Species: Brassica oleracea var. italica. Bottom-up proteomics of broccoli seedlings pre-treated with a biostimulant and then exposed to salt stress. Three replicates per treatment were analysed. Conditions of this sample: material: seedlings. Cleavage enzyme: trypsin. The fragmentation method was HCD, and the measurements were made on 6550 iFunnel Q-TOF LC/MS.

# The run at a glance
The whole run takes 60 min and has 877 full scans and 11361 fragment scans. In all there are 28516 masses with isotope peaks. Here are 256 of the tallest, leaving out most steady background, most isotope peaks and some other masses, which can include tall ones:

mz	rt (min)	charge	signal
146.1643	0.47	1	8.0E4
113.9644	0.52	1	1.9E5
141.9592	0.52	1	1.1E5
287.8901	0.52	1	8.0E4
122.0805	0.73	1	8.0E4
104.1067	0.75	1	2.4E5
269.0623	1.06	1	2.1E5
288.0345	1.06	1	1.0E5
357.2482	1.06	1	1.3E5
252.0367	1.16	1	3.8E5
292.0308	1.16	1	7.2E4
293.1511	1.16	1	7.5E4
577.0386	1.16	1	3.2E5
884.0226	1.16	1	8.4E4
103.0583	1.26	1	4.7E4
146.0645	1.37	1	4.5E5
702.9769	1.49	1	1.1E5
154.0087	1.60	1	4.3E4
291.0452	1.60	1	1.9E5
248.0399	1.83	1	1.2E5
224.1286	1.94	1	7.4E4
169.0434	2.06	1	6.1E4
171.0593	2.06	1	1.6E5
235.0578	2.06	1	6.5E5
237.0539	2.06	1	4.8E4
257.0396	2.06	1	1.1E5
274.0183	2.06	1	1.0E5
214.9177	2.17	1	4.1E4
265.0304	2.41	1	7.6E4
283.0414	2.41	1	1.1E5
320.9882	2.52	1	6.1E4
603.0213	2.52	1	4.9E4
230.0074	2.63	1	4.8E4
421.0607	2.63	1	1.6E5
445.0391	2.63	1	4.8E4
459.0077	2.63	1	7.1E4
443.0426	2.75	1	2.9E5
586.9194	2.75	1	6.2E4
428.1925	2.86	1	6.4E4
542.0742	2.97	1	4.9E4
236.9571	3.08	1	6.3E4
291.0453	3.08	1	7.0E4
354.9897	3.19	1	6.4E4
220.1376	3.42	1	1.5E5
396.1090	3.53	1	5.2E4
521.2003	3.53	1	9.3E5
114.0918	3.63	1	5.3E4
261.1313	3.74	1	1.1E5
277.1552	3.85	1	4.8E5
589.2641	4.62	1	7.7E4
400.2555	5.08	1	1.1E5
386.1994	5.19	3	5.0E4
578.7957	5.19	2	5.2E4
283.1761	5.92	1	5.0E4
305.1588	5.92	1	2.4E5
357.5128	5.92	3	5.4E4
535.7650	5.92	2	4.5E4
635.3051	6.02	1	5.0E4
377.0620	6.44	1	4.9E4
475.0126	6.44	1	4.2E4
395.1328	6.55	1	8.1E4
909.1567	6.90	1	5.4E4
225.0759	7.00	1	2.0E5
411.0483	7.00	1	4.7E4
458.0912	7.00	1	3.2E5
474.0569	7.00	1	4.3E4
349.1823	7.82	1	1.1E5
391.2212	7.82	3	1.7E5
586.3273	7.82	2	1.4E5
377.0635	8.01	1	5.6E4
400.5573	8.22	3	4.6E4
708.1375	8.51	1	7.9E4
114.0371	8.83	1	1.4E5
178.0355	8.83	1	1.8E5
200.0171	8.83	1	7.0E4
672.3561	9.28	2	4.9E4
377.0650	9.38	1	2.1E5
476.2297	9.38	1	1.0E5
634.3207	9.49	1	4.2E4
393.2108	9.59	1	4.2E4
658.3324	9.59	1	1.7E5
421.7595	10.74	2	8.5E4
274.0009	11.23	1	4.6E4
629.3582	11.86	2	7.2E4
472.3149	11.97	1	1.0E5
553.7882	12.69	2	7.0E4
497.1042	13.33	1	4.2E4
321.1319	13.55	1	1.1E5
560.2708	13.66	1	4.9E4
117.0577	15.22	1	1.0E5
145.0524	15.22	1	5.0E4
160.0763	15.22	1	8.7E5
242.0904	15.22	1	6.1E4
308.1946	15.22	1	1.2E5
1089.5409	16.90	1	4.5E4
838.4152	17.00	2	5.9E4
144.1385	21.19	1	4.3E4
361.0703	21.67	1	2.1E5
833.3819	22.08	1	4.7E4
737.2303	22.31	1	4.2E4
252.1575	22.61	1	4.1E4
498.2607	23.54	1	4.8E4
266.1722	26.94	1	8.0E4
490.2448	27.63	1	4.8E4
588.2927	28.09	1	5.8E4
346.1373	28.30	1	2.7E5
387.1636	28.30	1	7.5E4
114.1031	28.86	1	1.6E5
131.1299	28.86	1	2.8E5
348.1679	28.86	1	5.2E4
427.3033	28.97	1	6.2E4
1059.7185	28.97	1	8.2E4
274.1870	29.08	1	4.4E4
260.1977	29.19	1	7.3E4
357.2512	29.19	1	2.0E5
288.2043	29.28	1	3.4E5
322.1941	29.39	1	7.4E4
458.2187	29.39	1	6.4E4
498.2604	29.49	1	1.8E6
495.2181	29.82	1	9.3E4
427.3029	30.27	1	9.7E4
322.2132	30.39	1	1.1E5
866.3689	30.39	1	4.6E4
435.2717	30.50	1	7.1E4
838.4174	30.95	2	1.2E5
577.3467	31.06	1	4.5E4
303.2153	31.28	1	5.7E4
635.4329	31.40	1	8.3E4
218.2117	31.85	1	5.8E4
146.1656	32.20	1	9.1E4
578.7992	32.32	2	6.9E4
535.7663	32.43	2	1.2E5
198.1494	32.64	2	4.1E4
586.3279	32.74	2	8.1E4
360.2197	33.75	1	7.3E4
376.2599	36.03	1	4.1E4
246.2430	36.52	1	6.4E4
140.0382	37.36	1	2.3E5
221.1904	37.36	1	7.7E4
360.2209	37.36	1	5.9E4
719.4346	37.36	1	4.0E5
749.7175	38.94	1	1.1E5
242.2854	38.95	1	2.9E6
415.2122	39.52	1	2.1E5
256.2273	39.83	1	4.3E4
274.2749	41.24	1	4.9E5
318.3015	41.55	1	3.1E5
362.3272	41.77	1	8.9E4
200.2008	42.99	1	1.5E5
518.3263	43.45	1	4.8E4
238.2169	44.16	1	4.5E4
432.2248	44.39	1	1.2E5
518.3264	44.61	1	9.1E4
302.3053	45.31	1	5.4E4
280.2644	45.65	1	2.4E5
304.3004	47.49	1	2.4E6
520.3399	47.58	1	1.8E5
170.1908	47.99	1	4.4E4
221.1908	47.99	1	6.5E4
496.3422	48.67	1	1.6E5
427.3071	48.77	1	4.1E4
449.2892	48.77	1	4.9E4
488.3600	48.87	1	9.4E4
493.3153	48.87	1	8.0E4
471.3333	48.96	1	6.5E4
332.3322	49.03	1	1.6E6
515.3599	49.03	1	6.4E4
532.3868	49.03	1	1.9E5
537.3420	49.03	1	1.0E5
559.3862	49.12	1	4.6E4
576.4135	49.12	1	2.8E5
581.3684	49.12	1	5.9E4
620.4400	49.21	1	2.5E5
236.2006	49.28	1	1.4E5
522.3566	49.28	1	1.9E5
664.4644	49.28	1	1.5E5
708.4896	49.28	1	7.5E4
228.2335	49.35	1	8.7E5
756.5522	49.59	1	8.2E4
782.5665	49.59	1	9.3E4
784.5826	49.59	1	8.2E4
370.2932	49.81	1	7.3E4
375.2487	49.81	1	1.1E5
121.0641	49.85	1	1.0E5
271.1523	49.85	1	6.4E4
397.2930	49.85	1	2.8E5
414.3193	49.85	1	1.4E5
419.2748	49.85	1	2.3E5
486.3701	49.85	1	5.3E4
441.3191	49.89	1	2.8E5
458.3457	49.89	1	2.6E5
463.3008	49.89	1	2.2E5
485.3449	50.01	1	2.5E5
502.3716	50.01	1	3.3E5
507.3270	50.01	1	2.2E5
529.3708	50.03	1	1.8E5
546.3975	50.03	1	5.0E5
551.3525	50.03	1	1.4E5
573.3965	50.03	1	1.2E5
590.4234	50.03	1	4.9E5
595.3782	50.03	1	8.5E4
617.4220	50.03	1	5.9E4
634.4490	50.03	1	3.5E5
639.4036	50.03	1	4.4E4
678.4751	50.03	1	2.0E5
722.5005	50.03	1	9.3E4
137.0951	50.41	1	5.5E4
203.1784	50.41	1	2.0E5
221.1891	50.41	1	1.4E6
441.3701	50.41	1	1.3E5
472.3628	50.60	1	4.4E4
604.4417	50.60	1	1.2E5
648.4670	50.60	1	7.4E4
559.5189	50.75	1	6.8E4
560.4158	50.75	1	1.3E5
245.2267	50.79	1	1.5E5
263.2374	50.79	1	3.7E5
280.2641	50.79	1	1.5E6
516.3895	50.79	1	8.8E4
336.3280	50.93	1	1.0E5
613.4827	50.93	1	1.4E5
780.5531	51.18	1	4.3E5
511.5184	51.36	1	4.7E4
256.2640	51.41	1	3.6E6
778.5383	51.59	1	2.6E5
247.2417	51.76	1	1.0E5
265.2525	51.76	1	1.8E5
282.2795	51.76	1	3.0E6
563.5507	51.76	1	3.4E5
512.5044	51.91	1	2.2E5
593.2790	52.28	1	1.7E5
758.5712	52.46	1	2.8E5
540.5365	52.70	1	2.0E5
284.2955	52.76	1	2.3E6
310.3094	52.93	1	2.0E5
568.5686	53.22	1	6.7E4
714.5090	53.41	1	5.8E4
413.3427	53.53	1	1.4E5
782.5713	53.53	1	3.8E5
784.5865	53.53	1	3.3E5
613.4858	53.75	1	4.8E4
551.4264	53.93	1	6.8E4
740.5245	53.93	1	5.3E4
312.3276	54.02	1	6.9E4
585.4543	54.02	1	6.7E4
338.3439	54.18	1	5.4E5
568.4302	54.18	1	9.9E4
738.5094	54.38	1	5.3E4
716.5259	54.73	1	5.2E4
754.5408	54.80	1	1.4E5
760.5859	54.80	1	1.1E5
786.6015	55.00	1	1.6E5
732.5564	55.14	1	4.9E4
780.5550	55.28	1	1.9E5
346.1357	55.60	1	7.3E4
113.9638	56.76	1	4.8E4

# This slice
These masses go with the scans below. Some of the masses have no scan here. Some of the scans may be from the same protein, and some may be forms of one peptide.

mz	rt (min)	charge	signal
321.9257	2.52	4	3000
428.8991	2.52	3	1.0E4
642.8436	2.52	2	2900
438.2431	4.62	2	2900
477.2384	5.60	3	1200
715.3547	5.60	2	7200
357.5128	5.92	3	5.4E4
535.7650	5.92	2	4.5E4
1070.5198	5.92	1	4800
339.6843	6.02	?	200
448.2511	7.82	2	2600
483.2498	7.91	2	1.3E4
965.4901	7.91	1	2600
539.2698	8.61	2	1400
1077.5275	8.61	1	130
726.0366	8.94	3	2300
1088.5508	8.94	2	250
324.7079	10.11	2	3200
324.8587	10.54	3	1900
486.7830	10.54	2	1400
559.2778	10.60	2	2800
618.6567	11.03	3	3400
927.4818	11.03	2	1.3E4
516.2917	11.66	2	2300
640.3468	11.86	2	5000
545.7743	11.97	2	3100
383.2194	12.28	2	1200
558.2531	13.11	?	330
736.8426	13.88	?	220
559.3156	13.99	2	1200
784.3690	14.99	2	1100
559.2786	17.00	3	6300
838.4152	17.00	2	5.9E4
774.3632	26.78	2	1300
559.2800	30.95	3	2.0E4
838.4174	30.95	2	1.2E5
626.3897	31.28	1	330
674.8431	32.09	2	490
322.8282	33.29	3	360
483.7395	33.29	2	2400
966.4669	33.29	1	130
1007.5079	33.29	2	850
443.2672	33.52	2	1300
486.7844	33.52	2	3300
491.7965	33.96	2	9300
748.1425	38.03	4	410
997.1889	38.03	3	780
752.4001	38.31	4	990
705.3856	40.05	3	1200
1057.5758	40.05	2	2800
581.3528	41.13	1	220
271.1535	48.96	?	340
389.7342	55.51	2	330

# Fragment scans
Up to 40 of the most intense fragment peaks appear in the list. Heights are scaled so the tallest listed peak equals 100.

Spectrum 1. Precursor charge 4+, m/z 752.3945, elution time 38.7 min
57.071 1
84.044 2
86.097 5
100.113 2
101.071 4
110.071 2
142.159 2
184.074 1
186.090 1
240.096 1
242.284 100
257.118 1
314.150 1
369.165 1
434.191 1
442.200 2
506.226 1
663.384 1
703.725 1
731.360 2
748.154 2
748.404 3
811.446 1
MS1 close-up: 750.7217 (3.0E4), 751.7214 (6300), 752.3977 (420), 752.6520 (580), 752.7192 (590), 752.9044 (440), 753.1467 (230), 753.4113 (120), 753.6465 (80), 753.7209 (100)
Identified fragments:
- L/I immonium, 86.097
- a1, 101.071
- precursor-17^4 M+1, 748.404
- Q-17 immonium, 84.044
- H immonium, 110.071
- b4, 442.200
- precursor-17^4, 748.154
- b2-17, 240.096
Proposed peptide: QQQGQQGQQLQQVISRIYQTATHLPK, probability 60%; alternatively other, probability 40%
Protein: Bifunctional inhibitor/plant lipid transfer protein/seed storage helical domain-containing protein (BOLC1T03708H, A0A3P6GAV5), if the peptide is right

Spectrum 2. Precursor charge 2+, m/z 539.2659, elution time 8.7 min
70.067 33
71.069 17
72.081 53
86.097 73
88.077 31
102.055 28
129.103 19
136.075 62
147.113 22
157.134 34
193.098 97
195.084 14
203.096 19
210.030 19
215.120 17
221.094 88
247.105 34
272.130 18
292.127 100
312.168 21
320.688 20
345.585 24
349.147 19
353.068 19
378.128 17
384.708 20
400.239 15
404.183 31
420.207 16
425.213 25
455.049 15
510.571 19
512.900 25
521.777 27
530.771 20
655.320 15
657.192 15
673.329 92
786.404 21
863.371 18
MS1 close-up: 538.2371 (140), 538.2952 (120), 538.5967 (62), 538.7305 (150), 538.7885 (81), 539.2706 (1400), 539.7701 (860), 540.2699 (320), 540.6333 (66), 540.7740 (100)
Identified fragments:
- b3, 292.127
- a2, 193.098
- y7, 673.329
- b2, 221.094
- L/I immonium, 86.097
- Y immonium, 136.075
- P immonium, 70.067
- y8, 786.404
- y3-17, 312.168
- y8-18^2, 384.708
- y7-18, 655.320
Proposed peptide: GYAIGTDAPGR, probability 90%
Protein: thioglucosidase (TGG1, A0A678XDV3)

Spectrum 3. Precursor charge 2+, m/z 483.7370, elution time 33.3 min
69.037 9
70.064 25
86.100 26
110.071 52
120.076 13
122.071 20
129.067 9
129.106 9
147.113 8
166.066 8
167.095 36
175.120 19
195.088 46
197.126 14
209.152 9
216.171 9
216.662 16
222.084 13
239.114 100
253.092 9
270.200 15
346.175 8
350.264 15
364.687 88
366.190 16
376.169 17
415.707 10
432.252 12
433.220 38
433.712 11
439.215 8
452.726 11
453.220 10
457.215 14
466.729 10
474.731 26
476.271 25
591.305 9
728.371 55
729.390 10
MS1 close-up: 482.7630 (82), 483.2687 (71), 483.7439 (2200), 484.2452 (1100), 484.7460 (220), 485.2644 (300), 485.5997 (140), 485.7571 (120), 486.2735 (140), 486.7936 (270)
Identified fragments:
- b2, 239.114
- y6^2, 364.687
- y6, 728.371
- H immonium, 110.071
- y7^2, 433.220
- precursor-18^2, 474.731
- y1, 175.120
- b3, 376.169
- int. HD, 253.092
- y5, 591.305
- y3-17, 346.175
Proposed peptide: THHDITSR, probability 85%; alternatively other, probability 15%
Protein: Oleosin (BOLC8T48598H, A0A3P6GN93)

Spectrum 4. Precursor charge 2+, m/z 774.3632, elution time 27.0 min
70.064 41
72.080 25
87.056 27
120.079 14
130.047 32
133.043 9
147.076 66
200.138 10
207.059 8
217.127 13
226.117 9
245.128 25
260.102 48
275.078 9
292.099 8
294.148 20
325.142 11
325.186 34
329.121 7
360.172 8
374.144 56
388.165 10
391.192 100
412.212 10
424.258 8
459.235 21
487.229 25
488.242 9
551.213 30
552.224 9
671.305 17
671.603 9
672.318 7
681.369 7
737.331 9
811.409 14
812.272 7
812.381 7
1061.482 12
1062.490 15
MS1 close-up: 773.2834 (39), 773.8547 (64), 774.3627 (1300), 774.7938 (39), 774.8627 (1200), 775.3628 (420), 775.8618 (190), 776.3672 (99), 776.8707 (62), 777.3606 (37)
Identified fragments:
- y3, 391.192
- y1, 147.076
- b3, 374.144
- b2, 260.102
- P immonium, 70.064
- int. NIP, 325.186
- y1-17, 130.047
- int. PF, 245.128
- V immonium, 72.080
- b4, 487.229
- a4, 459.235
- y2, 294.148
- y9 M+1, 1062.490
- b7, 811.409
- F immonium, 120.079
- y9, 1061.482
- int. C[Carbamidomethyl]NI, 388.165
- C(cam) immonium, 133.043
- int. PQ, 226.117
- y6, 737.331
- int. C[Carbamidomethyl]N, 275.078
Proposed peptide: VC[Carbamidomethyl]NIPQVSVC[Carbamidomethyl]PFQ, probability 99%
Protein: Bifunctional inhibitor/plant lipid transfer protein/seed storage helical domain-containing protein (BOLC1T03708H, A0A3P6GAV5)

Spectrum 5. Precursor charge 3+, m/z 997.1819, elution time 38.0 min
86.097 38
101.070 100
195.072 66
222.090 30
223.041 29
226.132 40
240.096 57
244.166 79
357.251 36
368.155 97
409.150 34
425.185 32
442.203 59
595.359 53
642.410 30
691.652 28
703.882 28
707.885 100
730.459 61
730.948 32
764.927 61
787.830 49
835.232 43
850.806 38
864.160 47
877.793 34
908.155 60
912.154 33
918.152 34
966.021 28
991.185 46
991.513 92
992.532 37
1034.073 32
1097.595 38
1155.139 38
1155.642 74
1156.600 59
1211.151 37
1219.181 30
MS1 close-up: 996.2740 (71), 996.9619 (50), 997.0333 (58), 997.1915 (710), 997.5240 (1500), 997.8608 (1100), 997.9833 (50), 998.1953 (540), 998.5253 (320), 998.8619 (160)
Identified fragments:
- y12^2, 707.885
- Q immonium, 101.070
- b3, 368.155
- precursor-17^3, 991.513
- y2, 244.166
- y20^2 M+1, 1155.642
- int. QQGQ, 442.203
- b2, 240.096
- y5, 595.359
- precursor-18^3, 991.185
- L/I immonium, 86.097
- y20^2, 1155.139
- y3, 357.251
- b4, 425.185
- b2-18, 222.090
- y21^2, 1219.181
Proposed peptide: [Gln->pyro-Glu]-QQQGQQGQQLQQVISRIYQTATHLPK, probability 90%
Protein: Bifunctional inhibitor/plant lipid transfer protein/seed storage helical domain-containing protein (BOLC1T03708H, A0A3P6GAV5)

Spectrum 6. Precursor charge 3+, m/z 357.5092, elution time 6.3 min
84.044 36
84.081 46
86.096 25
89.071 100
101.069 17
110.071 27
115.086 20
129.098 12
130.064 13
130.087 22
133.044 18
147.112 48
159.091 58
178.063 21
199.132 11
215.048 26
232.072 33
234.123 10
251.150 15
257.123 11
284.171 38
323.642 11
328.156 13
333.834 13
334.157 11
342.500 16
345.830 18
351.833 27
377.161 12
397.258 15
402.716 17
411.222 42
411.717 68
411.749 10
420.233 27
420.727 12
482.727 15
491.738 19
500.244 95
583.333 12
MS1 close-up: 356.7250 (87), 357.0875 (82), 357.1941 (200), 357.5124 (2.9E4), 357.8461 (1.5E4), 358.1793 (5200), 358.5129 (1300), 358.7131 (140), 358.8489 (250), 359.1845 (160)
Identified fragments:
- y7^2, 500.244
- y6-17^2, 411.717
- W immonium, 159.091
- y1, 147.112
- K-17 immonium, 84.081
- y2, 284.171
- Q-17 immonium, 84.044
- b2, 232.072
- H immonium, 110.071
- precursor-17^3, 351.833
- y6^2, 420.233
- L/I immonium, 86.096
- y1-17, 130.087
- y7-17^2, 491.738
- C(cam) immonium, 133.044
- Q immonium, 101.069
- y3, 397.258
- int. LH, 251.150
- y7^3, 333.834
- y4, 583.333
- int. QQ, 257.123
- y3^2, 199.132
Proposed peptide: AC[Carbamidomethyl]QQWLHK, probability 99%
Protein: Bifunctional inhibitor/plant lipid transfer protein/seed storage helical domain-containing protein (BOLC1T03708H, A0A3P6GAV5)

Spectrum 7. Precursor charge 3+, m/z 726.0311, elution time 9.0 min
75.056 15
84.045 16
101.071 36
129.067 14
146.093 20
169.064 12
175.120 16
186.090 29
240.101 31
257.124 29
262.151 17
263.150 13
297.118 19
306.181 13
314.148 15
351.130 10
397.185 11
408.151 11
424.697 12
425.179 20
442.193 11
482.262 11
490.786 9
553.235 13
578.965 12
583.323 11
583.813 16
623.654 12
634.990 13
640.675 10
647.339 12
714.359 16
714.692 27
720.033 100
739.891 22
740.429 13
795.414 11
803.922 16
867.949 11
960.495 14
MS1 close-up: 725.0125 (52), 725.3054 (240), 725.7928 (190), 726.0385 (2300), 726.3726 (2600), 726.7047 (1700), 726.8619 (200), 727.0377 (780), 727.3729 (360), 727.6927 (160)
Identified fragments:
- precursor-18^3, 720.033
- a1, 101.071
- b2-17, 240.101
- b2, 257.124
- y13^2, 739.891
- b4-17, 425.179
- b3-17, 297.118
- y2, 262.151
- y1, 175.120
- Q-17 immonium, 84.045
- y14^2, 803.922
- b3, 314.148
- y17^2, 960.495
- y5^2, 306.181
- b5-17, 553.235
- y10^2, 583.323
- y15^2, 867.949
- y14-17^2, 795.414
- y8^2, 490.786
Proposed peptide: QQGQQQGQQGQQLQHVISR, probability 99%
Protein: a variant or close relative of Bifunctional inhibitor/plant lipid transfer protein/seed storage helical domain-containing protein (BOLC1T03708H, A0A3P6GAV5)

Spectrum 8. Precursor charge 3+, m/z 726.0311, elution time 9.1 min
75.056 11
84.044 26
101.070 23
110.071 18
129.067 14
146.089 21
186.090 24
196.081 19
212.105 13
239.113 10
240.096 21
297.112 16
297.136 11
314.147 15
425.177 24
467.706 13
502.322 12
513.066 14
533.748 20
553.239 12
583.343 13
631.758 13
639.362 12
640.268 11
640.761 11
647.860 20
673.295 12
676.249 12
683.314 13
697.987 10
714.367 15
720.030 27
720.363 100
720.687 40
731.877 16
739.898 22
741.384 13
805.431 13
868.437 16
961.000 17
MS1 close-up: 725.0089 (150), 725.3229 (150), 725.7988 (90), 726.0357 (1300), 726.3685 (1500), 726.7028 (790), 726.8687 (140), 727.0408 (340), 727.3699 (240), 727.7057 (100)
Identified fragments:
- precursor-17^3, 720.363
- precursor-18^3, 720.030
- Q-17 immonium, 84.044
- b4-17, 425.177
- a1, 101.070
- y13^2, 739.898
- b2-17, 240.096
- H immonium, 110.071
- b3, 314.147
- b5-17, 553.239
- b2-18, 239.113
Proposed peptide: QQGQQQGQQGQQLQHVISR, probability 60%; alternatively other, probability 40%
Protein: a variant or close relative of Bifunctional inhibitor/plant lipid transfer protein/seed storage helical domain-containing protein (BOLC1T03708H, A0A3P6GAV5), if the peptide is right

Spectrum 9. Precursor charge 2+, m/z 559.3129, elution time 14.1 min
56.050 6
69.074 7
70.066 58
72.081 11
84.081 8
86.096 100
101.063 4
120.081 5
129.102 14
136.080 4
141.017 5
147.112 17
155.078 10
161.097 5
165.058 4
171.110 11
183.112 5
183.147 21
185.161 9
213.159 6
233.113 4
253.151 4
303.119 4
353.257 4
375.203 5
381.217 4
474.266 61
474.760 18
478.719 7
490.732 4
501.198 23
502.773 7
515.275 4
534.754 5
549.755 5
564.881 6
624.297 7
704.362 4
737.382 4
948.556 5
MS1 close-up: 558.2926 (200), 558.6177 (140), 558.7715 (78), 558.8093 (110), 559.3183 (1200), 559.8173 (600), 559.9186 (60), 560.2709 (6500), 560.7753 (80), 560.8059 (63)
Identified fragments:
- L/I immonium, 86.096
- y8^2, 474.266
- P immonium, 70.066
- y1, 147.112
- y1-18, 129.102
- b2, 171.110
- K-17 immonium, 84.081
- y5, 624.297
- y9^2, 502.773
- y6, 737.382
- y3, 381.217
Proposed peptide: IGPILNEYAK, probability 99%
Protein: Uncharacterized protein (BOLC5T34011H, A0A3P6FFK6)

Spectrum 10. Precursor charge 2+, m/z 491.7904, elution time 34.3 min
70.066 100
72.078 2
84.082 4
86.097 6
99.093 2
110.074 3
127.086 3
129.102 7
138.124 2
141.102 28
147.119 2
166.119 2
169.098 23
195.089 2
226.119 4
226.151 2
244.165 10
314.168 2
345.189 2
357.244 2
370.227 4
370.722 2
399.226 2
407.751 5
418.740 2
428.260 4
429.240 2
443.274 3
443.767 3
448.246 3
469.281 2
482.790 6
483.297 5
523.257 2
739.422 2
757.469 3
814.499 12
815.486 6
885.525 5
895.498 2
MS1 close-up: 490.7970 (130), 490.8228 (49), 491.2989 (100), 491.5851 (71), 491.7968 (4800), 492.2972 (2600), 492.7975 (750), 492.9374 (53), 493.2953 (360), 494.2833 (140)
Identified fragments:
- P immonium, 70.066
- a2, 141.102
- b2, 169.098
- y7, 814.499
- y2, 244.165
- y1-18, 129.102
- L/I immonium, 86.097
- precursor-18^2, 482.790
- y7^2, 407.751
- y8, 885.525
- b3, 226.119
- K-17 immonium, 84.082
- y8^2, 443.274
- y6, 757.469
- b8^2, 418.740
- y6-17^2, 370.722
- b7, 739.422
- y3, 357.244
Proposed peptide: PAGPFRIPK, probability 99%
Protein: Bifunctional inhibitor/plant lipid transfer protein/seed storage helical domain-containing protein (BOLC1T03708H, A0A3P6GAV5)

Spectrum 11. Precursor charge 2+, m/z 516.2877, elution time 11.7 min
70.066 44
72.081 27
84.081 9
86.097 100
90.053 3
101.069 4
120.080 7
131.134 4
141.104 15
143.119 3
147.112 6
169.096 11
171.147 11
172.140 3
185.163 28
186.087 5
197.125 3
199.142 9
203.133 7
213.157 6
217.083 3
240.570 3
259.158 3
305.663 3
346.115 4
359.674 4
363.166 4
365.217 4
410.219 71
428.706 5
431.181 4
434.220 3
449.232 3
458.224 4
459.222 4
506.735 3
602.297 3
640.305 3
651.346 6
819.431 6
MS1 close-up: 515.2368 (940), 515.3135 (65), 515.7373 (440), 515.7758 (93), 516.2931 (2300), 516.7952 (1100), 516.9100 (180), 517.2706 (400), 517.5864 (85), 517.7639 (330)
Identified fragments: no ion series assigned
Proposed peptide: no peptide assigned

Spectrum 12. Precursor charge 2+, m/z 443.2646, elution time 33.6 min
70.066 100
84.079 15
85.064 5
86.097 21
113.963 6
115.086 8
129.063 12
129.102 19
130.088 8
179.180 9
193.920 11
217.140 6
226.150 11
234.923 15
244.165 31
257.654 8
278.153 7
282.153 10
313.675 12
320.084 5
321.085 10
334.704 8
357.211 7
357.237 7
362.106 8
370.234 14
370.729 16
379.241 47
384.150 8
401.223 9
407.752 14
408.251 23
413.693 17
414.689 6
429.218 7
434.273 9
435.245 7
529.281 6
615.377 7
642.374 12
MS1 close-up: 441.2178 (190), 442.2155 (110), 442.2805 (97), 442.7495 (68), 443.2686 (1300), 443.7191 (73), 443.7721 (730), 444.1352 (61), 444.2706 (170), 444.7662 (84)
Against scan 10, the neutral mass is about 97.05 Da lighter. Recurring here: that scan's y2 and y7^2. Moved by the same mass: scan 10's b7 to 642.374 (b6 here).
Identified fragments:
- P immonium, 70.066
- y6^2, 379.241
- y2, 244.165
- L/I immonium, 86.097
- y1-18, 129.102
- y6-17^2, 370.729
- y7^2, 407.752
- b6, 642.374
- y1-17, 130.088
Proposed peptide: AGPFRIPK, probability 98%
Protein: Bifunctional inhibitor/plant lipid transfer protein/seed storage helical domain-containing protein (BOLC1T03708H, A0A3P6GAV5)

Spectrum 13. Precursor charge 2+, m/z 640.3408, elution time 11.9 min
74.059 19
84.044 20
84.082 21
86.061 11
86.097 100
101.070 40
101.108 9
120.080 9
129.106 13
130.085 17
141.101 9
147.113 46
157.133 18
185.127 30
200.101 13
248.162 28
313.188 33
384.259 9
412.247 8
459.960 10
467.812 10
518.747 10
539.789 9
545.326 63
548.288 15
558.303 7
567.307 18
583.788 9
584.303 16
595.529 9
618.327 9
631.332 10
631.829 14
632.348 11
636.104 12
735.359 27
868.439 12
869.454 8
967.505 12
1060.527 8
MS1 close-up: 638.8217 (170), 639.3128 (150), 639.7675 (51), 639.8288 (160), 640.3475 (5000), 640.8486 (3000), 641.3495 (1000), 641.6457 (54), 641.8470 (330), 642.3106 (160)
Identified fragments:
- L/I immonium, 86.097
- y5, 545.326
- y1, 147.113
- Q immonium, 101.070
- b3, 313.188
- b2, 185.127
- y2, 248.162
- b7, 735.359
- K-17 immonium, 84.082
- Q-17 immonium, 84.044
- T immonium, 74.059
- a2, 157.133
- y1-17, 130.085
- y10^2, 548.288
- precursor-17^2, 631.829
- int. AQ, 200.101
- y8, 868.439
- y9, 967.505
- precursor-18^2, 631.332
- a4, 384.259
- K immonium, 101.108
- b4, 412.247
Proposed peptide: LAQVVSDPSLTK with a sodium ion in place of a proton (+21.982 Da) (unlocalised), probability 90%
Protein: NADPH-protochlorophyllide oxidoreductase (BOLC1T02306H, A0A3P6EXS9)

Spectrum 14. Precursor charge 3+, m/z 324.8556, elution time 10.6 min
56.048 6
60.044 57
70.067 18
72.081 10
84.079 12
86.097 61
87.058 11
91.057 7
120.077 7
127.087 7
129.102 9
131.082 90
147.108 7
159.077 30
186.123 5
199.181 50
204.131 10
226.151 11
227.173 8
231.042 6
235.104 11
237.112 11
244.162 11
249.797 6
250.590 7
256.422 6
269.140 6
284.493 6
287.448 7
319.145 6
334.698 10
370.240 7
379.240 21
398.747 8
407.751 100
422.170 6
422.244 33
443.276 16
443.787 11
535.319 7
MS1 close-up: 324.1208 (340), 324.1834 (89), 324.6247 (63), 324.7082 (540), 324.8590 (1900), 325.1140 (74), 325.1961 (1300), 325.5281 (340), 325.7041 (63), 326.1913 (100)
Relative to scan 12, this peptide measures about 87.03 Da heavier. Recurring here: scan 12's y2, y6^2 and y7^2.
Identified fragments:
- y7^2, 407.751
- a2, 131.082
- L/I immonium, 86.097
- a1, 60.044
- b2, 159.077
- y6^2, 379.240
- P immonium, 70.067
- K-17 immonium, 84.079
- y2, 244.162
- y1-18, 129.102
Proposed peptide: SAGPFRIPK, probability 95%
Protein: a variant or close relative of Bifunctional inhibitor/plant lipid transfer protein/seed storage helical domain-containing protein (BOLC1T03708H, A0A3P6GAV5)

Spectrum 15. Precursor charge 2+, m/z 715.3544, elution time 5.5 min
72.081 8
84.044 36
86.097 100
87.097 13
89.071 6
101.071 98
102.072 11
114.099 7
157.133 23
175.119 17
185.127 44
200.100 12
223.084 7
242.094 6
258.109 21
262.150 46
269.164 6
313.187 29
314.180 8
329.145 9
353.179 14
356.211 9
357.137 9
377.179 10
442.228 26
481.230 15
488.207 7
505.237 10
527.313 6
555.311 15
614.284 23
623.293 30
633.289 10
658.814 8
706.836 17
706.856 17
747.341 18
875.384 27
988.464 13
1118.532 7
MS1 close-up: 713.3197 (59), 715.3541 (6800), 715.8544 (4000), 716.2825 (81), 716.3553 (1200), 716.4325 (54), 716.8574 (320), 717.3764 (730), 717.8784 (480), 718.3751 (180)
Identified fragments:
- L/I immonium, 86.097
- Q immonium, 101.071
- y2, 262.150
- b2, 185.127
- E-18 immonium, 84.044
- y10^2, 623.293
- b3, 313.187
- y7, 875.384
- b4, 442.228
- a2, 157.133
- y10-18^2, 614.284
- int. QE, 258.109
- y6, 747.341
- precursor-17^2, 706.836
- y1, 175.119
- b5, 555.311
- y8, 988.464
- int. AQ, 200.100
- y4, 505.237
- y3, 377.179
- y5, 633.289
- int. AQE, 329.145
- y11^2, 658.814
- y4-17, 488.207
- a5, 527.313
Proposed peptide: LAQELQNQQDSR, probability 90%
Protein: 11S globulin (BOLC1T01059H, A0A3P6F8X0)

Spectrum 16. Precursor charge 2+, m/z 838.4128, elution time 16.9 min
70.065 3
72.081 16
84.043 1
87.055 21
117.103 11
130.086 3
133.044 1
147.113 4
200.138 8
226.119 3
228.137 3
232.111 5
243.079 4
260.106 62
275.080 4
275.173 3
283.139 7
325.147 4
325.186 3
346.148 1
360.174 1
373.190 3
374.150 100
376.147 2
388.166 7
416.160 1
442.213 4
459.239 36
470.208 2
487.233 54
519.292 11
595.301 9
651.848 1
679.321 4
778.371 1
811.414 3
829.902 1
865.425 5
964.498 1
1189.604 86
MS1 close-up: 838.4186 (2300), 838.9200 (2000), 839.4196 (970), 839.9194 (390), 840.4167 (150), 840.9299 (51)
Compared with scan 4, the neutral mass is about 128.10 Da heavier. Recurring here: scan 4's b2, b3, b4 and b7. Moved by the same mass: scan 4's y1 to 275.173 (y2 here), y3 to 519.292 (y4 here), y6 to 865.425 (y7 here), y9 to 1189.604 (y10 here).
Identified fragments:
- b3, 374.150
- y10, 1189.604
- b2, 260.106
- b4, 487.233
- a4, 459.239
- N immonium, 87.055
- V immonium, 72.081
- y4, 519.292
- y10^2, 595.301
- int. C[Carbamidomethyl]NI, 388.166
- y7, 865.425
- a2, 232.111
- y5, 679.321
- y1, 147.113
- int. C[Carbamidomethyl]N, 275.080
- P immonium, 70.065
- int. NIP, 325.186
- int. PQ, 226.119
- y1-17, 130.086
- int. PFQ, 373.190
- y2, 275.173
- b7, 811.414
- b4-17, 470.208
- C(cam) immonium, 133.044
- precursor-17^2, 829.902
- y8, 964.498
- Q-17 immonium, 84.043
- y11^2, 651.848
Proposed peptide: VC[Carbamidomethyl]NIPQVSVC[Carbamidomethyl]PFQK, probability 99%
Protein: Bifunctional inhibitor/plant lipid transfer protein/seed storage helical domain-containing protein (BOLC1T03708H, A0A3P6GAV5)

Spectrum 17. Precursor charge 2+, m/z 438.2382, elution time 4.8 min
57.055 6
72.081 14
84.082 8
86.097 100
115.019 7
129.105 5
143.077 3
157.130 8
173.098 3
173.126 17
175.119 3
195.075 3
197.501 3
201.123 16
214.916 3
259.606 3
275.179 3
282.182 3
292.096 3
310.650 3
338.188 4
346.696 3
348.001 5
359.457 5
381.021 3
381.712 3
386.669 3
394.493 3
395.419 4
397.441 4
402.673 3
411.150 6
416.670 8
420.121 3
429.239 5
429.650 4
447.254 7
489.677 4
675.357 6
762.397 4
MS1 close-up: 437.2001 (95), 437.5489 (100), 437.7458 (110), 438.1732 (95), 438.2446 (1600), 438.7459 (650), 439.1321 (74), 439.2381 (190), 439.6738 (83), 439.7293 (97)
Identified fragments: no ion series assigned
Proposed peptide: unidentified

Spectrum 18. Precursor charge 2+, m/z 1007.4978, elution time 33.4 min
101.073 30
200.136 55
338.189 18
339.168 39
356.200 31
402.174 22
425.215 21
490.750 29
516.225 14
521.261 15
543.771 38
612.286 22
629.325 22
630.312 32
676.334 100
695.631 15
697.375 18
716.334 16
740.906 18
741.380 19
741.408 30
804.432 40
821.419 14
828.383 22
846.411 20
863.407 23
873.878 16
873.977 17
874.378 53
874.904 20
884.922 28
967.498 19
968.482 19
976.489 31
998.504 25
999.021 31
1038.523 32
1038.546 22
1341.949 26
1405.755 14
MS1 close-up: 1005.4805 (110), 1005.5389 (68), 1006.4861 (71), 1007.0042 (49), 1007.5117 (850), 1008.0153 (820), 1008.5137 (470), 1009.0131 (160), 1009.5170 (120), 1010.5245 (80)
Identified fragments:
- y7, 676.334
- a2, 200.136
- y8, 804.432
- b3-17, 339.168
- y10, 1038.523
- b8, 976.489
- y14-18^2 M+1, 741.408
- precursor-18^2, 998.504
- b7, 863.407
- b5-17, 612.286
- y9, 967.498
- y14-17^2, 741.380
- y14-18^2, 740.906
- b6, 716.334
- b4, 516.225
Proposed peptide: QVQC[Carbamidomethyl]ISFIAYKPPSFTGA, probability 90%
Protein: Ribulose bisphosphate carboxylase small subunit (rbcS, A0A075M3S5)

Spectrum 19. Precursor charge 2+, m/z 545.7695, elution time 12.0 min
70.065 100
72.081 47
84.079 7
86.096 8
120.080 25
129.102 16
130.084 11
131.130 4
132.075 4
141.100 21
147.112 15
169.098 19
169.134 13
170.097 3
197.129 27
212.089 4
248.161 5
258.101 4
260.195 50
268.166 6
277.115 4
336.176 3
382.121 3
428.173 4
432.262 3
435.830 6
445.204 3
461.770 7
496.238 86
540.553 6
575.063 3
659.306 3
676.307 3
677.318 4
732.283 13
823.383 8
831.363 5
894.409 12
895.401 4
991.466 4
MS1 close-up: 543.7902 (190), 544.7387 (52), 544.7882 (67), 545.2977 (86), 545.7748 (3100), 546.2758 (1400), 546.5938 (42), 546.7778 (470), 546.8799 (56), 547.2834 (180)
Identified fragments:
- P immonium, 70.065
- y9^2, 496.238
- y2, 260.195
- V immonium, 72.081
- b2, 197.129
- F immonium, 120.080
- int. PA-28, 141.100
- int. PA, 169.098
- y1-18, 129.102
- y1, 147.112
- a2, 169.134
- y8, 894.409
- y1-17, 130.084
- L/I immonium, 86.096
- y7, 823.383
- b3, 268.166
- b8, 831.363
- y9, 991.466
- int. FE, 277.115
- y6, 676.307
- b6, 659.306
- int. PAFE, 445.204
Proposed peptide: VPAFEDGDLK, probability 99%
Protein: glutathione transferase (BOLC2T09943H, A0A3P6CZ35)

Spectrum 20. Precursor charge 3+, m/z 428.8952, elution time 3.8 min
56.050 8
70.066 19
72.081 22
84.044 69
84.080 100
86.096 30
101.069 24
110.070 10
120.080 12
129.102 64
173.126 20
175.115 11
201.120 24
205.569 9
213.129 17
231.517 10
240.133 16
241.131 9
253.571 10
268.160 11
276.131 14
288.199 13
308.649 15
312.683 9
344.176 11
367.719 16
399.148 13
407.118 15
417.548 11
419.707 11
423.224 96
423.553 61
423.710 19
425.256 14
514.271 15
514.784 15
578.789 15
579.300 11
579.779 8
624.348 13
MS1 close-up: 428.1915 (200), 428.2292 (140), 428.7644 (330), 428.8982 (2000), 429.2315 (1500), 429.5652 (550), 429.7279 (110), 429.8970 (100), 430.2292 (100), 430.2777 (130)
Identified fragments:
- K-17 immonium, 84.080
- E-18 immonium, 84.044
- L/I immonium, 86.096
- Q immonium, 101.069
- y3^2, 213.129
- b2-18, 240.133
- y9^2, 578.789
- y8^2, 514.271
- y3, 425.256
- y2, 288.199
- y5, 624.348
- F immonium, 120.080
- y1, 175.115
- H immonium, 110.070
Proposed peptide: KEFQQAQHLR, probability 99%
Protein: Bifunctional inhibitor/plant lipid transfer protein/seed storage helical domain-containing protein (BOLC1T03708H, A0A3P6GAV5)

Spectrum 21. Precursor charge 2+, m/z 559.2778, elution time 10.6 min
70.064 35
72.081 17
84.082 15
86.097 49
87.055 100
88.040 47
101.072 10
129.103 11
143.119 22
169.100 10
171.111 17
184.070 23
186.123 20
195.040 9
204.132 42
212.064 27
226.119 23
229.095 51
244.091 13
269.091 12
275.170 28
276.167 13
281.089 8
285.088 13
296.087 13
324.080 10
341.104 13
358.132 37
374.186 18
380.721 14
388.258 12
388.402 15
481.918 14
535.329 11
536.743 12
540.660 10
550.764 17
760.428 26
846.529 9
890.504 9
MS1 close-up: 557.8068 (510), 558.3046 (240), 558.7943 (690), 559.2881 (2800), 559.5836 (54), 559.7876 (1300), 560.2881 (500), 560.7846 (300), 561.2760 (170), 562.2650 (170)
Identified fragments:
- a1, 87.055
- b2, 229.095
- L/I immonium, 86.097
- y2, 204.132
- b3, 358.132
- P immonium, 70.064
- y3, 275.170
- b2-17, 212.064
- y7, 760.428
- int. PQ, 226.119
- y2-18, 186.123
- precursor-17^2, 550.764
- K-17 immonium, 84.082
- y7^2, 380.721
- int. NE, 244.091
- b3-17, 341.104
- y4, 388.258
- y1-18, 129.103
- y5, 535.329
- Q immonium, 101.072
Proposed peptide: NNEPQFLAGK, probability 99%
Protein: Cupin type-1 domain-containing protein (BOLC3T20247H, A0A3P6AXD2)

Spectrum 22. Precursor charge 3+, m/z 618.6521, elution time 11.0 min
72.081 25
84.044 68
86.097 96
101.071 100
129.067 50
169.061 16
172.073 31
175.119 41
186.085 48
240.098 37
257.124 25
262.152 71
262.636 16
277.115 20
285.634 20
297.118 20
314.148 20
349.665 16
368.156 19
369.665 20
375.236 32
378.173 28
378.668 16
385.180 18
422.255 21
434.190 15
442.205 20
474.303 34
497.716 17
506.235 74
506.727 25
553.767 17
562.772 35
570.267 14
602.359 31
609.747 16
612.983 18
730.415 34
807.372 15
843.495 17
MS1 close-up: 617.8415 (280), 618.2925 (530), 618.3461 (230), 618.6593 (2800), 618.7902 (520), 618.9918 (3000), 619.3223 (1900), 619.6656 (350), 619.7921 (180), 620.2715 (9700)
Identified fragments:
- a1, 101.071
- L/I immonium, 86.097
- y2, 262.152
- Q-17 immonium, 84.044
- int. QG, 186.085
- y1, 175.119
- b2-17, 240.098
- y6, 730.415
- y4, 474.303
- y3, 375.236
- y5, 602.359
- b2, 257.124
- V immonium, 72.081
- y7^2, 422.255
- int. QQG, 314.148
- b4, 442.205
- b3-17, 368.156
- b3, 385.180
- precursor-17^3, 612.983
- y7, 843.495
- b5, 570.267
Proposed peptide: QQQGQQGQQLQQVISR, probability 99%
Protein: Bifunctional inhibitor/plant lipid transfer protein/seed storage helical domain-containing protein (BOLC1T03708H, A0A3P6GAV5)

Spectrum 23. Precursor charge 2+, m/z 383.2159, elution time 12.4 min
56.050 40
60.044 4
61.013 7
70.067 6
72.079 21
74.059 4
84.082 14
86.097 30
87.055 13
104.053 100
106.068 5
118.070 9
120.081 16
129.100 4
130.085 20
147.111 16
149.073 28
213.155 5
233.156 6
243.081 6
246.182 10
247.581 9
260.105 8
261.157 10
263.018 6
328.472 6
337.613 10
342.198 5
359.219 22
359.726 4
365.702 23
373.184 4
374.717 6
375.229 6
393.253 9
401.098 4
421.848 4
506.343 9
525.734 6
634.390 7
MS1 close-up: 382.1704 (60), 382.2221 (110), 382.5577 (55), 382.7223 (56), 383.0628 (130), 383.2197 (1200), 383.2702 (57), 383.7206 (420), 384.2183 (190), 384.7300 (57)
Identified fragments: no ion series assigned
Proposed peptide: unidentified

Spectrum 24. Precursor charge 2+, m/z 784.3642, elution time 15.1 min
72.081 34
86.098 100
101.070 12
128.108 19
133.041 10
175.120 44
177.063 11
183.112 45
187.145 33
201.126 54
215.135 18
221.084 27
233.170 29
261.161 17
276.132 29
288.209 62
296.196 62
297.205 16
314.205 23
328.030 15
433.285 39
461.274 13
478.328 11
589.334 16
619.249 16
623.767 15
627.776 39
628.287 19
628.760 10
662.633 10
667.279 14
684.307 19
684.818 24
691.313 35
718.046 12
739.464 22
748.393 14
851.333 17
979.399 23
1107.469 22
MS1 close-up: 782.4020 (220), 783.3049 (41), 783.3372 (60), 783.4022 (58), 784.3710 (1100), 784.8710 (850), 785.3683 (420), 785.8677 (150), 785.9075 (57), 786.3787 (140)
Identified fragments:
- L/I immonium, 86.098
- b3-18, 296.196
- y2, 288.209
- b2, 201.126
- b2-18, 183.112
- y1, 175.120
- y9^2, 627.776
- y5, 691.313
- V immonium, 72.081
- int. FQ, 276.132
- b3, 314.205
- y7, 979.399
- y8, 1107.469
- y10^2, 684.307
- y6, 851.333
- int. LF, 261.161
- b5, 589.334
- y9-17^2, 619.249
- b4, 461.274
- Q immonium, 101.070
- C(cam) immonium, 133.041
Proposed peptide: VTLFQQC[Carbamidomethyl]C[Carbamidomethyl]NELR, probability 99%
Protein: Bifunctional inhibitor/plant lipid transfer protein/seed storage helical domain-containing protein (BOLC8T48701H, A0A3P6GH33)

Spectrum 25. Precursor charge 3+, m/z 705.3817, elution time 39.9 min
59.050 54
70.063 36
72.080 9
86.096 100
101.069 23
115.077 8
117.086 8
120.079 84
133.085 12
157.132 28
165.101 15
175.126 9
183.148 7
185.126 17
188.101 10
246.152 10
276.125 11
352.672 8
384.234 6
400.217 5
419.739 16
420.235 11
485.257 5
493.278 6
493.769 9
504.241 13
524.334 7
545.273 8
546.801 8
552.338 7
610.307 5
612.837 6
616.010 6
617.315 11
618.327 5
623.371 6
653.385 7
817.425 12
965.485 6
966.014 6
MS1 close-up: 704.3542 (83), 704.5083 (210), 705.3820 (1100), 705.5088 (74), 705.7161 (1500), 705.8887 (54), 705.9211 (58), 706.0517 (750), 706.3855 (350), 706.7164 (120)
Identified fragments:
- L/I immonium, 86.096
- F immonium, 120.079
- P immonium, 70.063
- a2, 157.132
- Q immonium, 101.069
- b2, 185.126
- y4, 504.241
- y7, 817.425
- y5, 617.315
- y3^2, 188.101
- y2, 246.152
- V immonium, 72.080
- y6^2, 352.672
- b6, 623.371
- y7-18^2, 400.217
Proposed peptide: ALPLEVLTNAFQISLEEAR, probability 90%
Protein: 11S globulin (BOLC1T01059H, A0A3P6F8X0)

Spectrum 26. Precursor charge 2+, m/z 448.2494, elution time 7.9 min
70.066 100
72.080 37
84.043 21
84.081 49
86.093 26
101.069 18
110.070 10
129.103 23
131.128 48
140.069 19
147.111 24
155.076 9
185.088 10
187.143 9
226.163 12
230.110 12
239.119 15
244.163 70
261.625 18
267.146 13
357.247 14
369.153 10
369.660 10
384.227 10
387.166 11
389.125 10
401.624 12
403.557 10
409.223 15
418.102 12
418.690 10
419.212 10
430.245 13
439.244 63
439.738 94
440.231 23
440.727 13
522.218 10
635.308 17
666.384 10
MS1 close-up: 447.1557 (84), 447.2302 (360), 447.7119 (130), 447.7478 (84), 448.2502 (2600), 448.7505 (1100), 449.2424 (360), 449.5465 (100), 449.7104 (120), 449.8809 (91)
Identified fragments:
- P immonium, 70.066
- precursor-17^2, 439.738
- y2, 244.163
- precursor-18^2, 439.244
- K-17 immonium, 84.081
- L/I immonium, 86.093
- y1, 147.111
- Q-17 immonium, 84.043
- a1, 101.069
- b6-17, 635.308
- y3, 357.247
- b2, 230.110
- y6, 666.384
- y7^2, 384.227
- b5-17, 522.218
- H immonium, 110.070
Proposed peptide: QTATHLPK, probability 95%
Protein: Bifunctional inhibitor/plant lipid transfer protein/seed storage helical domain-containing protein (BOLC1T03708H, A0A3P6GAV5)

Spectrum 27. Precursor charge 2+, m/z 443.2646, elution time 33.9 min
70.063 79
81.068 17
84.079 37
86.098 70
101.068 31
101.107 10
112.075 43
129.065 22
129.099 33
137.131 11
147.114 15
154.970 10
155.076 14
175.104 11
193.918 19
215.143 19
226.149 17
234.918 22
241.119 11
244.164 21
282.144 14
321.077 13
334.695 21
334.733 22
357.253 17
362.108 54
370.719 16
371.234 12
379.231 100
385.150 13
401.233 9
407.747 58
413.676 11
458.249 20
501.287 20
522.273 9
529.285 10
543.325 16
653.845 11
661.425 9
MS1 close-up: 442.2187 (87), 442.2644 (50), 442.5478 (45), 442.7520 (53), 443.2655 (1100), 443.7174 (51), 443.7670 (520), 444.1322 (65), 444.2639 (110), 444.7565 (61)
Identified fragments:
- P immonium, 70.063
- L/I immonium, 86.098
- b2, 129.065
- y2, 244.164
- y3, 357.253
- y6-17^2, 370.719
- y1, 147.114
- b5, 529.285
- K immonium, 101.107
Proposed peptide: GAPRFIPK, probability 90%
Protein: Agenet domain-containing protein (BOLC3T14252H, A0A3P6A8H9)

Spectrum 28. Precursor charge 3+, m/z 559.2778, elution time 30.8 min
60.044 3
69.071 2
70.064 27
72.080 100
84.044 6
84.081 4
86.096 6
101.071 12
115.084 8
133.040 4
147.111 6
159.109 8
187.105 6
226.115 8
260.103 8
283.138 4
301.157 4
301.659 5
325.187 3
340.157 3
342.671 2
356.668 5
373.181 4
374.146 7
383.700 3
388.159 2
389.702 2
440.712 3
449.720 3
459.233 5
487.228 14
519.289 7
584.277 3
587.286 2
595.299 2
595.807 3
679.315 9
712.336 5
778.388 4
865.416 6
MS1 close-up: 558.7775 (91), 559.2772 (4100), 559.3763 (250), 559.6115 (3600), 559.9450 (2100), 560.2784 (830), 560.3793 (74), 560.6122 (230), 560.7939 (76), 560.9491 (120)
Same neutral mass as scan 16, at another charge, but 14 min later. The peaks in common include scan 16's b2, b3, b4, y1, y4, y5, y7 and y10^2.
Identified fragments:
- V immonium, 72.080
- P immonium, 70.064
- b4, 487.228
- Q immonium, 101.071
- y5, 679.315
- int. PQ, 226.115
- b2, 260.103
- y4, 519.289
- b3, 374.146
- y7, 865.416
- L/I immonium, 86.096
- y1, 147.111
- int. VS, 187.105
- Q-17 immonium, 84.044
- b6, 712.336
- a4, 459.233
- K-17 immonium, 84.081
- y6, 778.388
- int. PFQ, 373.181
- y5^2, 340.157
- S immonium, 60.044
- b5, 584.277
- int. C[Carbamidomethyl]NI, 388.159
- y6^2, 389.702
- y10^2, 595.299
Proposed peptide: VC[Carbamidomethyl]NIPQVSVC[Carbamidomethyl]PFQK, probability 99%
Protein: Bifunctional inhibitor/plant lipid transfer protein/seed storage helical domain-containing protein (BOLC1T03708H, A0A3P6GAV5)

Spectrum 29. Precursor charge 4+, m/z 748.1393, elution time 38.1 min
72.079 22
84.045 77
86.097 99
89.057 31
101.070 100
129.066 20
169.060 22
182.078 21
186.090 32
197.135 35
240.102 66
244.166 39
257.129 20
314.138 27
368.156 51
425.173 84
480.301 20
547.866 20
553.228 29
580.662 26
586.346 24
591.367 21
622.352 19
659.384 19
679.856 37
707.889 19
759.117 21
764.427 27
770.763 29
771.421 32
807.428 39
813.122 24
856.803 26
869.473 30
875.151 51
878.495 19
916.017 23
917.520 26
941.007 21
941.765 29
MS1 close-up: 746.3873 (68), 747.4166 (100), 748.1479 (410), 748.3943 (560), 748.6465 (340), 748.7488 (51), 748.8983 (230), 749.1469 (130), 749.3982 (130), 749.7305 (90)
The same neutral mass as scan 5, at another charge and at about the same time. The peaks in common include that scan's b2, b3, y2 and y12^2.
Identified fragments:
- Q immonium, 101.070
- L/I immonium, 86.097
- b4, 425.173
- a1, 84.045
- b2, 240.102
- b3, 368.156
- y2, 244.166
- y15-17^2, 869.473
- b5, 553.228
- y13^2, 764.427
- y21^3, 813.122
- V immonium, 72.079
- y12^2, 707.889
Proposed peptide: [Gln->pyro-Glu]-QQQGQQGQQLQQVISRIYQTATHLPK, probability 90%
Protein: Bifunctional inhibitor/plant lipid transfer protein/seed storage helical domain-containing protein (BOLC1T03708H, A0A3P6GAV5)

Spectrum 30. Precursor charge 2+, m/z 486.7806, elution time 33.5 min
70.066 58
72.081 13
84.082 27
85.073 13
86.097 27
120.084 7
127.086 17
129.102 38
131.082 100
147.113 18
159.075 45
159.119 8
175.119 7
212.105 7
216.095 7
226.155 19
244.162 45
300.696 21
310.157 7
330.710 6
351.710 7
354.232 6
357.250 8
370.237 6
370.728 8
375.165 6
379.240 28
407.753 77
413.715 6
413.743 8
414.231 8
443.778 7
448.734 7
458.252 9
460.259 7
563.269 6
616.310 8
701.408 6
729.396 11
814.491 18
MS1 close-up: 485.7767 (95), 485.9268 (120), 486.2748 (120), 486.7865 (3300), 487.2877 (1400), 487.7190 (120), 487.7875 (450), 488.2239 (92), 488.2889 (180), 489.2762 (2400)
Same neutral mass as scan 14, in a different charge state, but 23 min later. The peaks in common include scan 14's b2, y2, y6^2 and y7^2.
Identified fragments:
- a2, 131.082
- y7^2, 407.753
- P immonium, 70.066
- b2, 159.075
- y2, 244.162
- y1-18, 129.102
- y6^2, 379.240
- L/I immonium, 86.097
- K-17 immonium, 84.082
- y2-18, 226.155
- y7, 814.491
- y1, 147.113
- b7, 729.396
- y3, 357.250
- b6, 616.310
- y6-17^2, 370.728
- b3, 216.095
- y5^2, 330.710
- a7, 701.408
Proposed peptide: SAGPFRIPK, probability 99%
Protein: a variant or close relative of Bifunctional inhibitor/plant lipid transfer protein/seed storage helical domain-containing protein (BOLC1T03708H, A0A3P6GAV5)

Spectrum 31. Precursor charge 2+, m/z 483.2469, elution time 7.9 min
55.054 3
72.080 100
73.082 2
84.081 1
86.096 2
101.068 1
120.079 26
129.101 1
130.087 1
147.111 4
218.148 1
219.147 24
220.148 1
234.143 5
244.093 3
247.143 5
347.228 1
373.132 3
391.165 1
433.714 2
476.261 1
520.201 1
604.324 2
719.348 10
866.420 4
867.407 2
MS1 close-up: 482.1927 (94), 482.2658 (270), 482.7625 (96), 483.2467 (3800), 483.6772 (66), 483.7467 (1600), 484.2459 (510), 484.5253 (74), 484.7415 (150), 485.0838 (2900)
Identified fragments:
- V immonium, 72.080
- F immonium, 120.079
- a2, 219.147
- y6, 719.348
- y2, 234.143
- b2, 247.143
- y7, 866.420
- y1, 147.111
- int. DQE, 373.132
- int. DQ, 244.093
- L/I immonium, 86.096
- y5, 604.324
- y7^2, 433.714
- V immonium M+1, 73.082
- K-17 immonium, 84.081
- y1-18, 129.101
- y3, 347.228
- y1-17, 130.087
- y4, 476.261
- int. FDQE, 520.201
Proposed peptide: VFDQEISK, probability 99%
Protein: 11S globulin (BOLC5T29001H, A0A3P6F2H2)

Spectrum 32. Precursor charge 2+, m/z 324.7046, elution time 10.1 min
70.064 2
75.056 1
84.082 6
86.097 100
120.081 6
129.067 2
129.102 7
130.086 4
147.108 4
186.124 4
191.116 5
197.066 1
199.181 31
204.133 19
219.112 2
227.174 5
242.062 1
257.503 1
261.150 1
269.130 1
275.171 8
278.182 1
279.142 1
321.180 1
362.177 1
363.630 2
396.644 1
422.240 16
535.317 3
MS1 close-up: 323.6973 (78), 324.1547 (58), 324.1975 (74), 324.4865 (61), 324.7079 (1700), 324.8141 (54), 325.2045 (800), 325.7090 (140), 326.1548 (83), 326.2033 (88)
Identified fragments: no ion series assigned
Proposed peptide: unassigned

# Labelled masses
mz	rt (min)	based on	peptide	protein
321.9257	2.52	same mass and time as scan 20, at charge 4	KEFQQAQHLR	Bifunctional inhibitor/plant lipid transfer protein/seed storage helical domain-containing protein (A0A3P6GAV5)
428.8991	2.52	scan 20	KEFQQAQHLR	Bifunctional inhibitor/plant lipid transfer protein/seed storage helical domain-containing protein (A0A3P6GAV5)
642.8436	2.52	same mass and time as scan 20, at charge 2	KEFQQAQHLR	Bifunctional inhibitor/plant lipid transfer protein/seed storage helical domain-containing protein (A0A3P6GAV5)
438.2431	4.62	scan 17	unknown	-
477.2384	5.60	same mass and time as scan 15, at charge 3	LAQELQNQQDSR	11S globulin (A0A3P6F8X0)
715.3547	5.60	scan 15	LAQELQNQQDSR	11S globulin (A0A3P6F8X0)
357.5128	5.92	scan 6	AC[Carbamidomethyl]QQWLHK	Bifunctional inhibitor/plant lipid transfer protein/seed storage helical domain-containing protein (A0A3P6GAV5)
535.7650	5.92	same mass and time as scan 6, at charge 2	AC[Carbamidomethyl]QQWLHK	Bifunctional inhibitor/plant lipid transfer protein/seed storage helical domain-containing protein (A0A3P6GAV5)
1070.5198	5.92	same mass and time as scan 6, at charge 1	AC[Carbamidomethyl]QQWLHK	Bifunctional inhibitor/plant lipid transfer protein/seed storage helical domain-containing protein (A0A3P6GAV5)
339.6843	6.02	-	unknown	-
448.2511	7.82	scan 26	QTATHLPK	Bifunctional inhibitor/plant lipid transfer protein/seed storage helical domain-containing protein (A0A3P6GAV5)
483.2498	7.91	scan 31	VFDQEISK	11S globulin (A0A3P6F2H2)
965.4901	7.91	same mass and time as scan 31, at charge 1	VFDQEISK	11S globulin (A0A3P6F2H2)
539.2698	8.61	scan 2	GYAIGTDAPGR	TGG1
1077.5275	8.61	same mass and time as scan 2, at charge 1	GYAIGTDAPGR	TGG1
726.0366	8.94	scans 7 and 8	QQGQQQGQQGQQLQHVISR	a variant or close relative of Bifunctional inhibitor/plant lipid transfer protein/seed storage helical domain-containing protein (A0A3P6GAV5)
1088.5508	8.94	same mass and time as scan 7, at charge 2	QQGQQQGQQGQQLQHVISR	a variant or close relative of Bifunctional inhibitor/plant lipid transfer protein/seed storage helical domain-containing protein (A0A3P6GAV5)
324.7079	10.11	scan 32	unknown	-
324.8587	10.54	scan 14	SAGPFRIPK	a variant or close relative of Bifunctional inhibitor/plant lipid transfer protein/seed storage helical domain-containing protein (A0A3P6GAV5)
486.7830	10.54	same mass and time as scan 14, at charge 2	SAGPFRIPK	a variant or close relative of Bifunctional inhibitor/plant lipid transfer protein/seed storage helical domain-containing protein (A0A3P6GAV5)
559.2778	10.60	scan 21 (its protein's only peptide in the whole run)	NNEPQFLAGK	Cupin type-1 domain-containing protein (A0A3P6AXD2) (rests on one peptide)
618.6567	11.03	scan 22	QQQGQQGQQLQQVISR	Bifunctional inhibitor/plant lipid transfer protein/seed storage helical domain-containing protein (A0A3P6GAV5)
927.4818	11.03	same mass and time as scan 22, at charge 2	QQQGQQGQQLQQVISR	Bifunctional inhibitor/plant lipid transfer protein/seed storage helical domain-containing protein (A0A3P6GAV5)
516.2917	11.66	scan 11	unknown	-
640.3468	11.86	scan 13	LAQVVSDPSLTK with a sodium ion in place of a proton (+21.982 Da) (unlocalised)	NADPH-protochlorophyllide oxidoreductase (A0A3P6EXS9)
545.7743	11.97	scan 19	VPAFEDGDLK	glutathione transferase (A0A3P6CZ35)
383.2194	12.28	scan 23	unknown	-
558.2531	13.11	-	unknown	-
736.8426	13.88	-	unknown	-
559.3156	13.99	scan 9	IGPILNEYAK	Uncharacterized protein (A0A3P6FFK6)
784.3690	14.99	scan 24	VTLFQQC[Carbamidomethyl]C[Carbamidomethyl]NELR	Bifunctional inhibitor/plant lipid transfer protein/seed storage helical domain-containing protein (A0A3P6GH33)
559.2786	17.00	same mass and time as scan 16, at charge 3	VC[Carbamidomethyl]NIPQVSVC[Carbamidomethyl]PFQK	Bifunctional inhibitor/plant lipid transfer protein/seed storage helical domain-containing protein (A0A3P6GAV5)
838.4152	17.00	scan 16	VC[Carbamidomethyl]NIPQVSVC[Carbamidomethyl]PFQK	Bifunctional inhibitor/plant lipid transfer protein/seed storage helical domain-containing protein (A0A3P6GAV5)
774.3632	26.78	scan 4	VC[Carbamidomethyl]NIPQVSVC[Carbamidomethyl]PFQ	Bifunctional inhibitor/plant lipid transfer protein/seed storage helical domain-containing protein (A0A3P6GAV5)
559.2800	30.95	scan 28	VC[Carbamidomethyl]NIPQVSVC[Carbamidomethyl]PFQK	Bifunctional inhibitor/plant lipid transfer protein/seed storage helical domain-containing protein (A0A3P6GAV5)
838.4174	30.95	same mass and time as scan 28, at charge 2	VC[Carbamidomethyl]NIPQVSVC[Carbamidomethyl]PFQK	Bifunctional inhibitor/plant lipid transfer protein/seed storage helical domain-containing protein (A0A3P6GAV5)
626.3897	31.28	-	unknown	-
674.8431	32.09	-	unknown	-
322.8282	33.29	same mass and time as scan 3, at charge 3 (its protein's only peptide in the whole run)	THHDITSR	Oleosin (A0A3P6GN93) (rests on one peptide)
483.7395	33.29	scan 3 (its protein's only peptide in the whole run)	THHDITSR	Oleosin (A0A3P6GN93) (rests on one peptide)
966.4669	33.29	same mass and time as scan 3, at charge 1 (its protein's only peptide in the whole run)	THHDITSR	Oleosin (A0A3P6GN93) (rests on one peptide)
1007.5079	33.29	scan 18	QVQC[Carbamidomethyl]ISFIAYKPPSFTGA	rbcS
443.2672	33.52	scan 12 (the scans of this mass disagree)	AGPFRIPK	Bifunctional inhibitor/plant lipid transfer protein/seed storage helical domain-containing protein (A0A3P6GAV5)
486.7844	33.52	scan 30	SAGPFRIPK	a variant or close relative of Bifunctional inhibitor/plant lipid transfer protein/seed storage helical domain-containing protein (A0A3P6GAV5)
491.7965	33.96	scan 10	PAGPFRIPK	Bifunctional inhibitor/plant lipid transfer protein/seed storage helical domain-containing protein (A0A3P6GAV5)
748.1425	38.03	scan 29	[Gln->pyro-Glu]-QQQGQQGQQLQQVISRIYQTATHLPK	Bifunctional inhibitor/plant lipid transfer protein/seed storage helical domain-containing protein (A0A3P6GAV5)
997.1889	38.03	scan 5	[Gln->pyro-Glu]-QQQGQQGQQLQQVISRIYQTATHLPK	Bifunctional inhibitor/plant lipid transfer protein/seed storage helical domain-containing protein (A0A3P6GAV5)
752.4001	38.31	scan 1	QQQGQQGQQLQQVISRIYQTATHLPK (uncertain)	Bifunctional inhibitor/plant lipid transfer protein/seed storage helical domain-containing protein (A0A3P6GAV5), if the peptide is right
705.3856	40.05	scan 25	ALPLEVLTNAFQISLEEAR	11S globulin (A0A3P6F8X0)
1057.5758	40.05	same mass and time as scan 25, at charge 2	ALPLEVLTNAFQISLEEAR	11S globulin (A0A3P6F8X0)
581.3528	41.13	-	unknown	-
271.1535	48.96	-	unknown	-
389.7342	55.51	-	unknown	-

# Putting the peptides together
- Scans 4, 5, 6, 7, 10, 12, 14, 16, 20, 22, 26, 28, 29 and 30: 11 peptides of Bifunctional inhibitor/plant lipid transfer protein/seed storage helical domain-containing protein (BOLC1T03708H, A0A3P6GAV5) or of its close relatives. Scans 1 and 8 may belong here too.
- Scans 15 and 25: 2 peptides of 11S globulin (BOLC1T01059H, A0A3P6F8X0). These scans cover residues 250-261 and 444-462 of its 490 residues.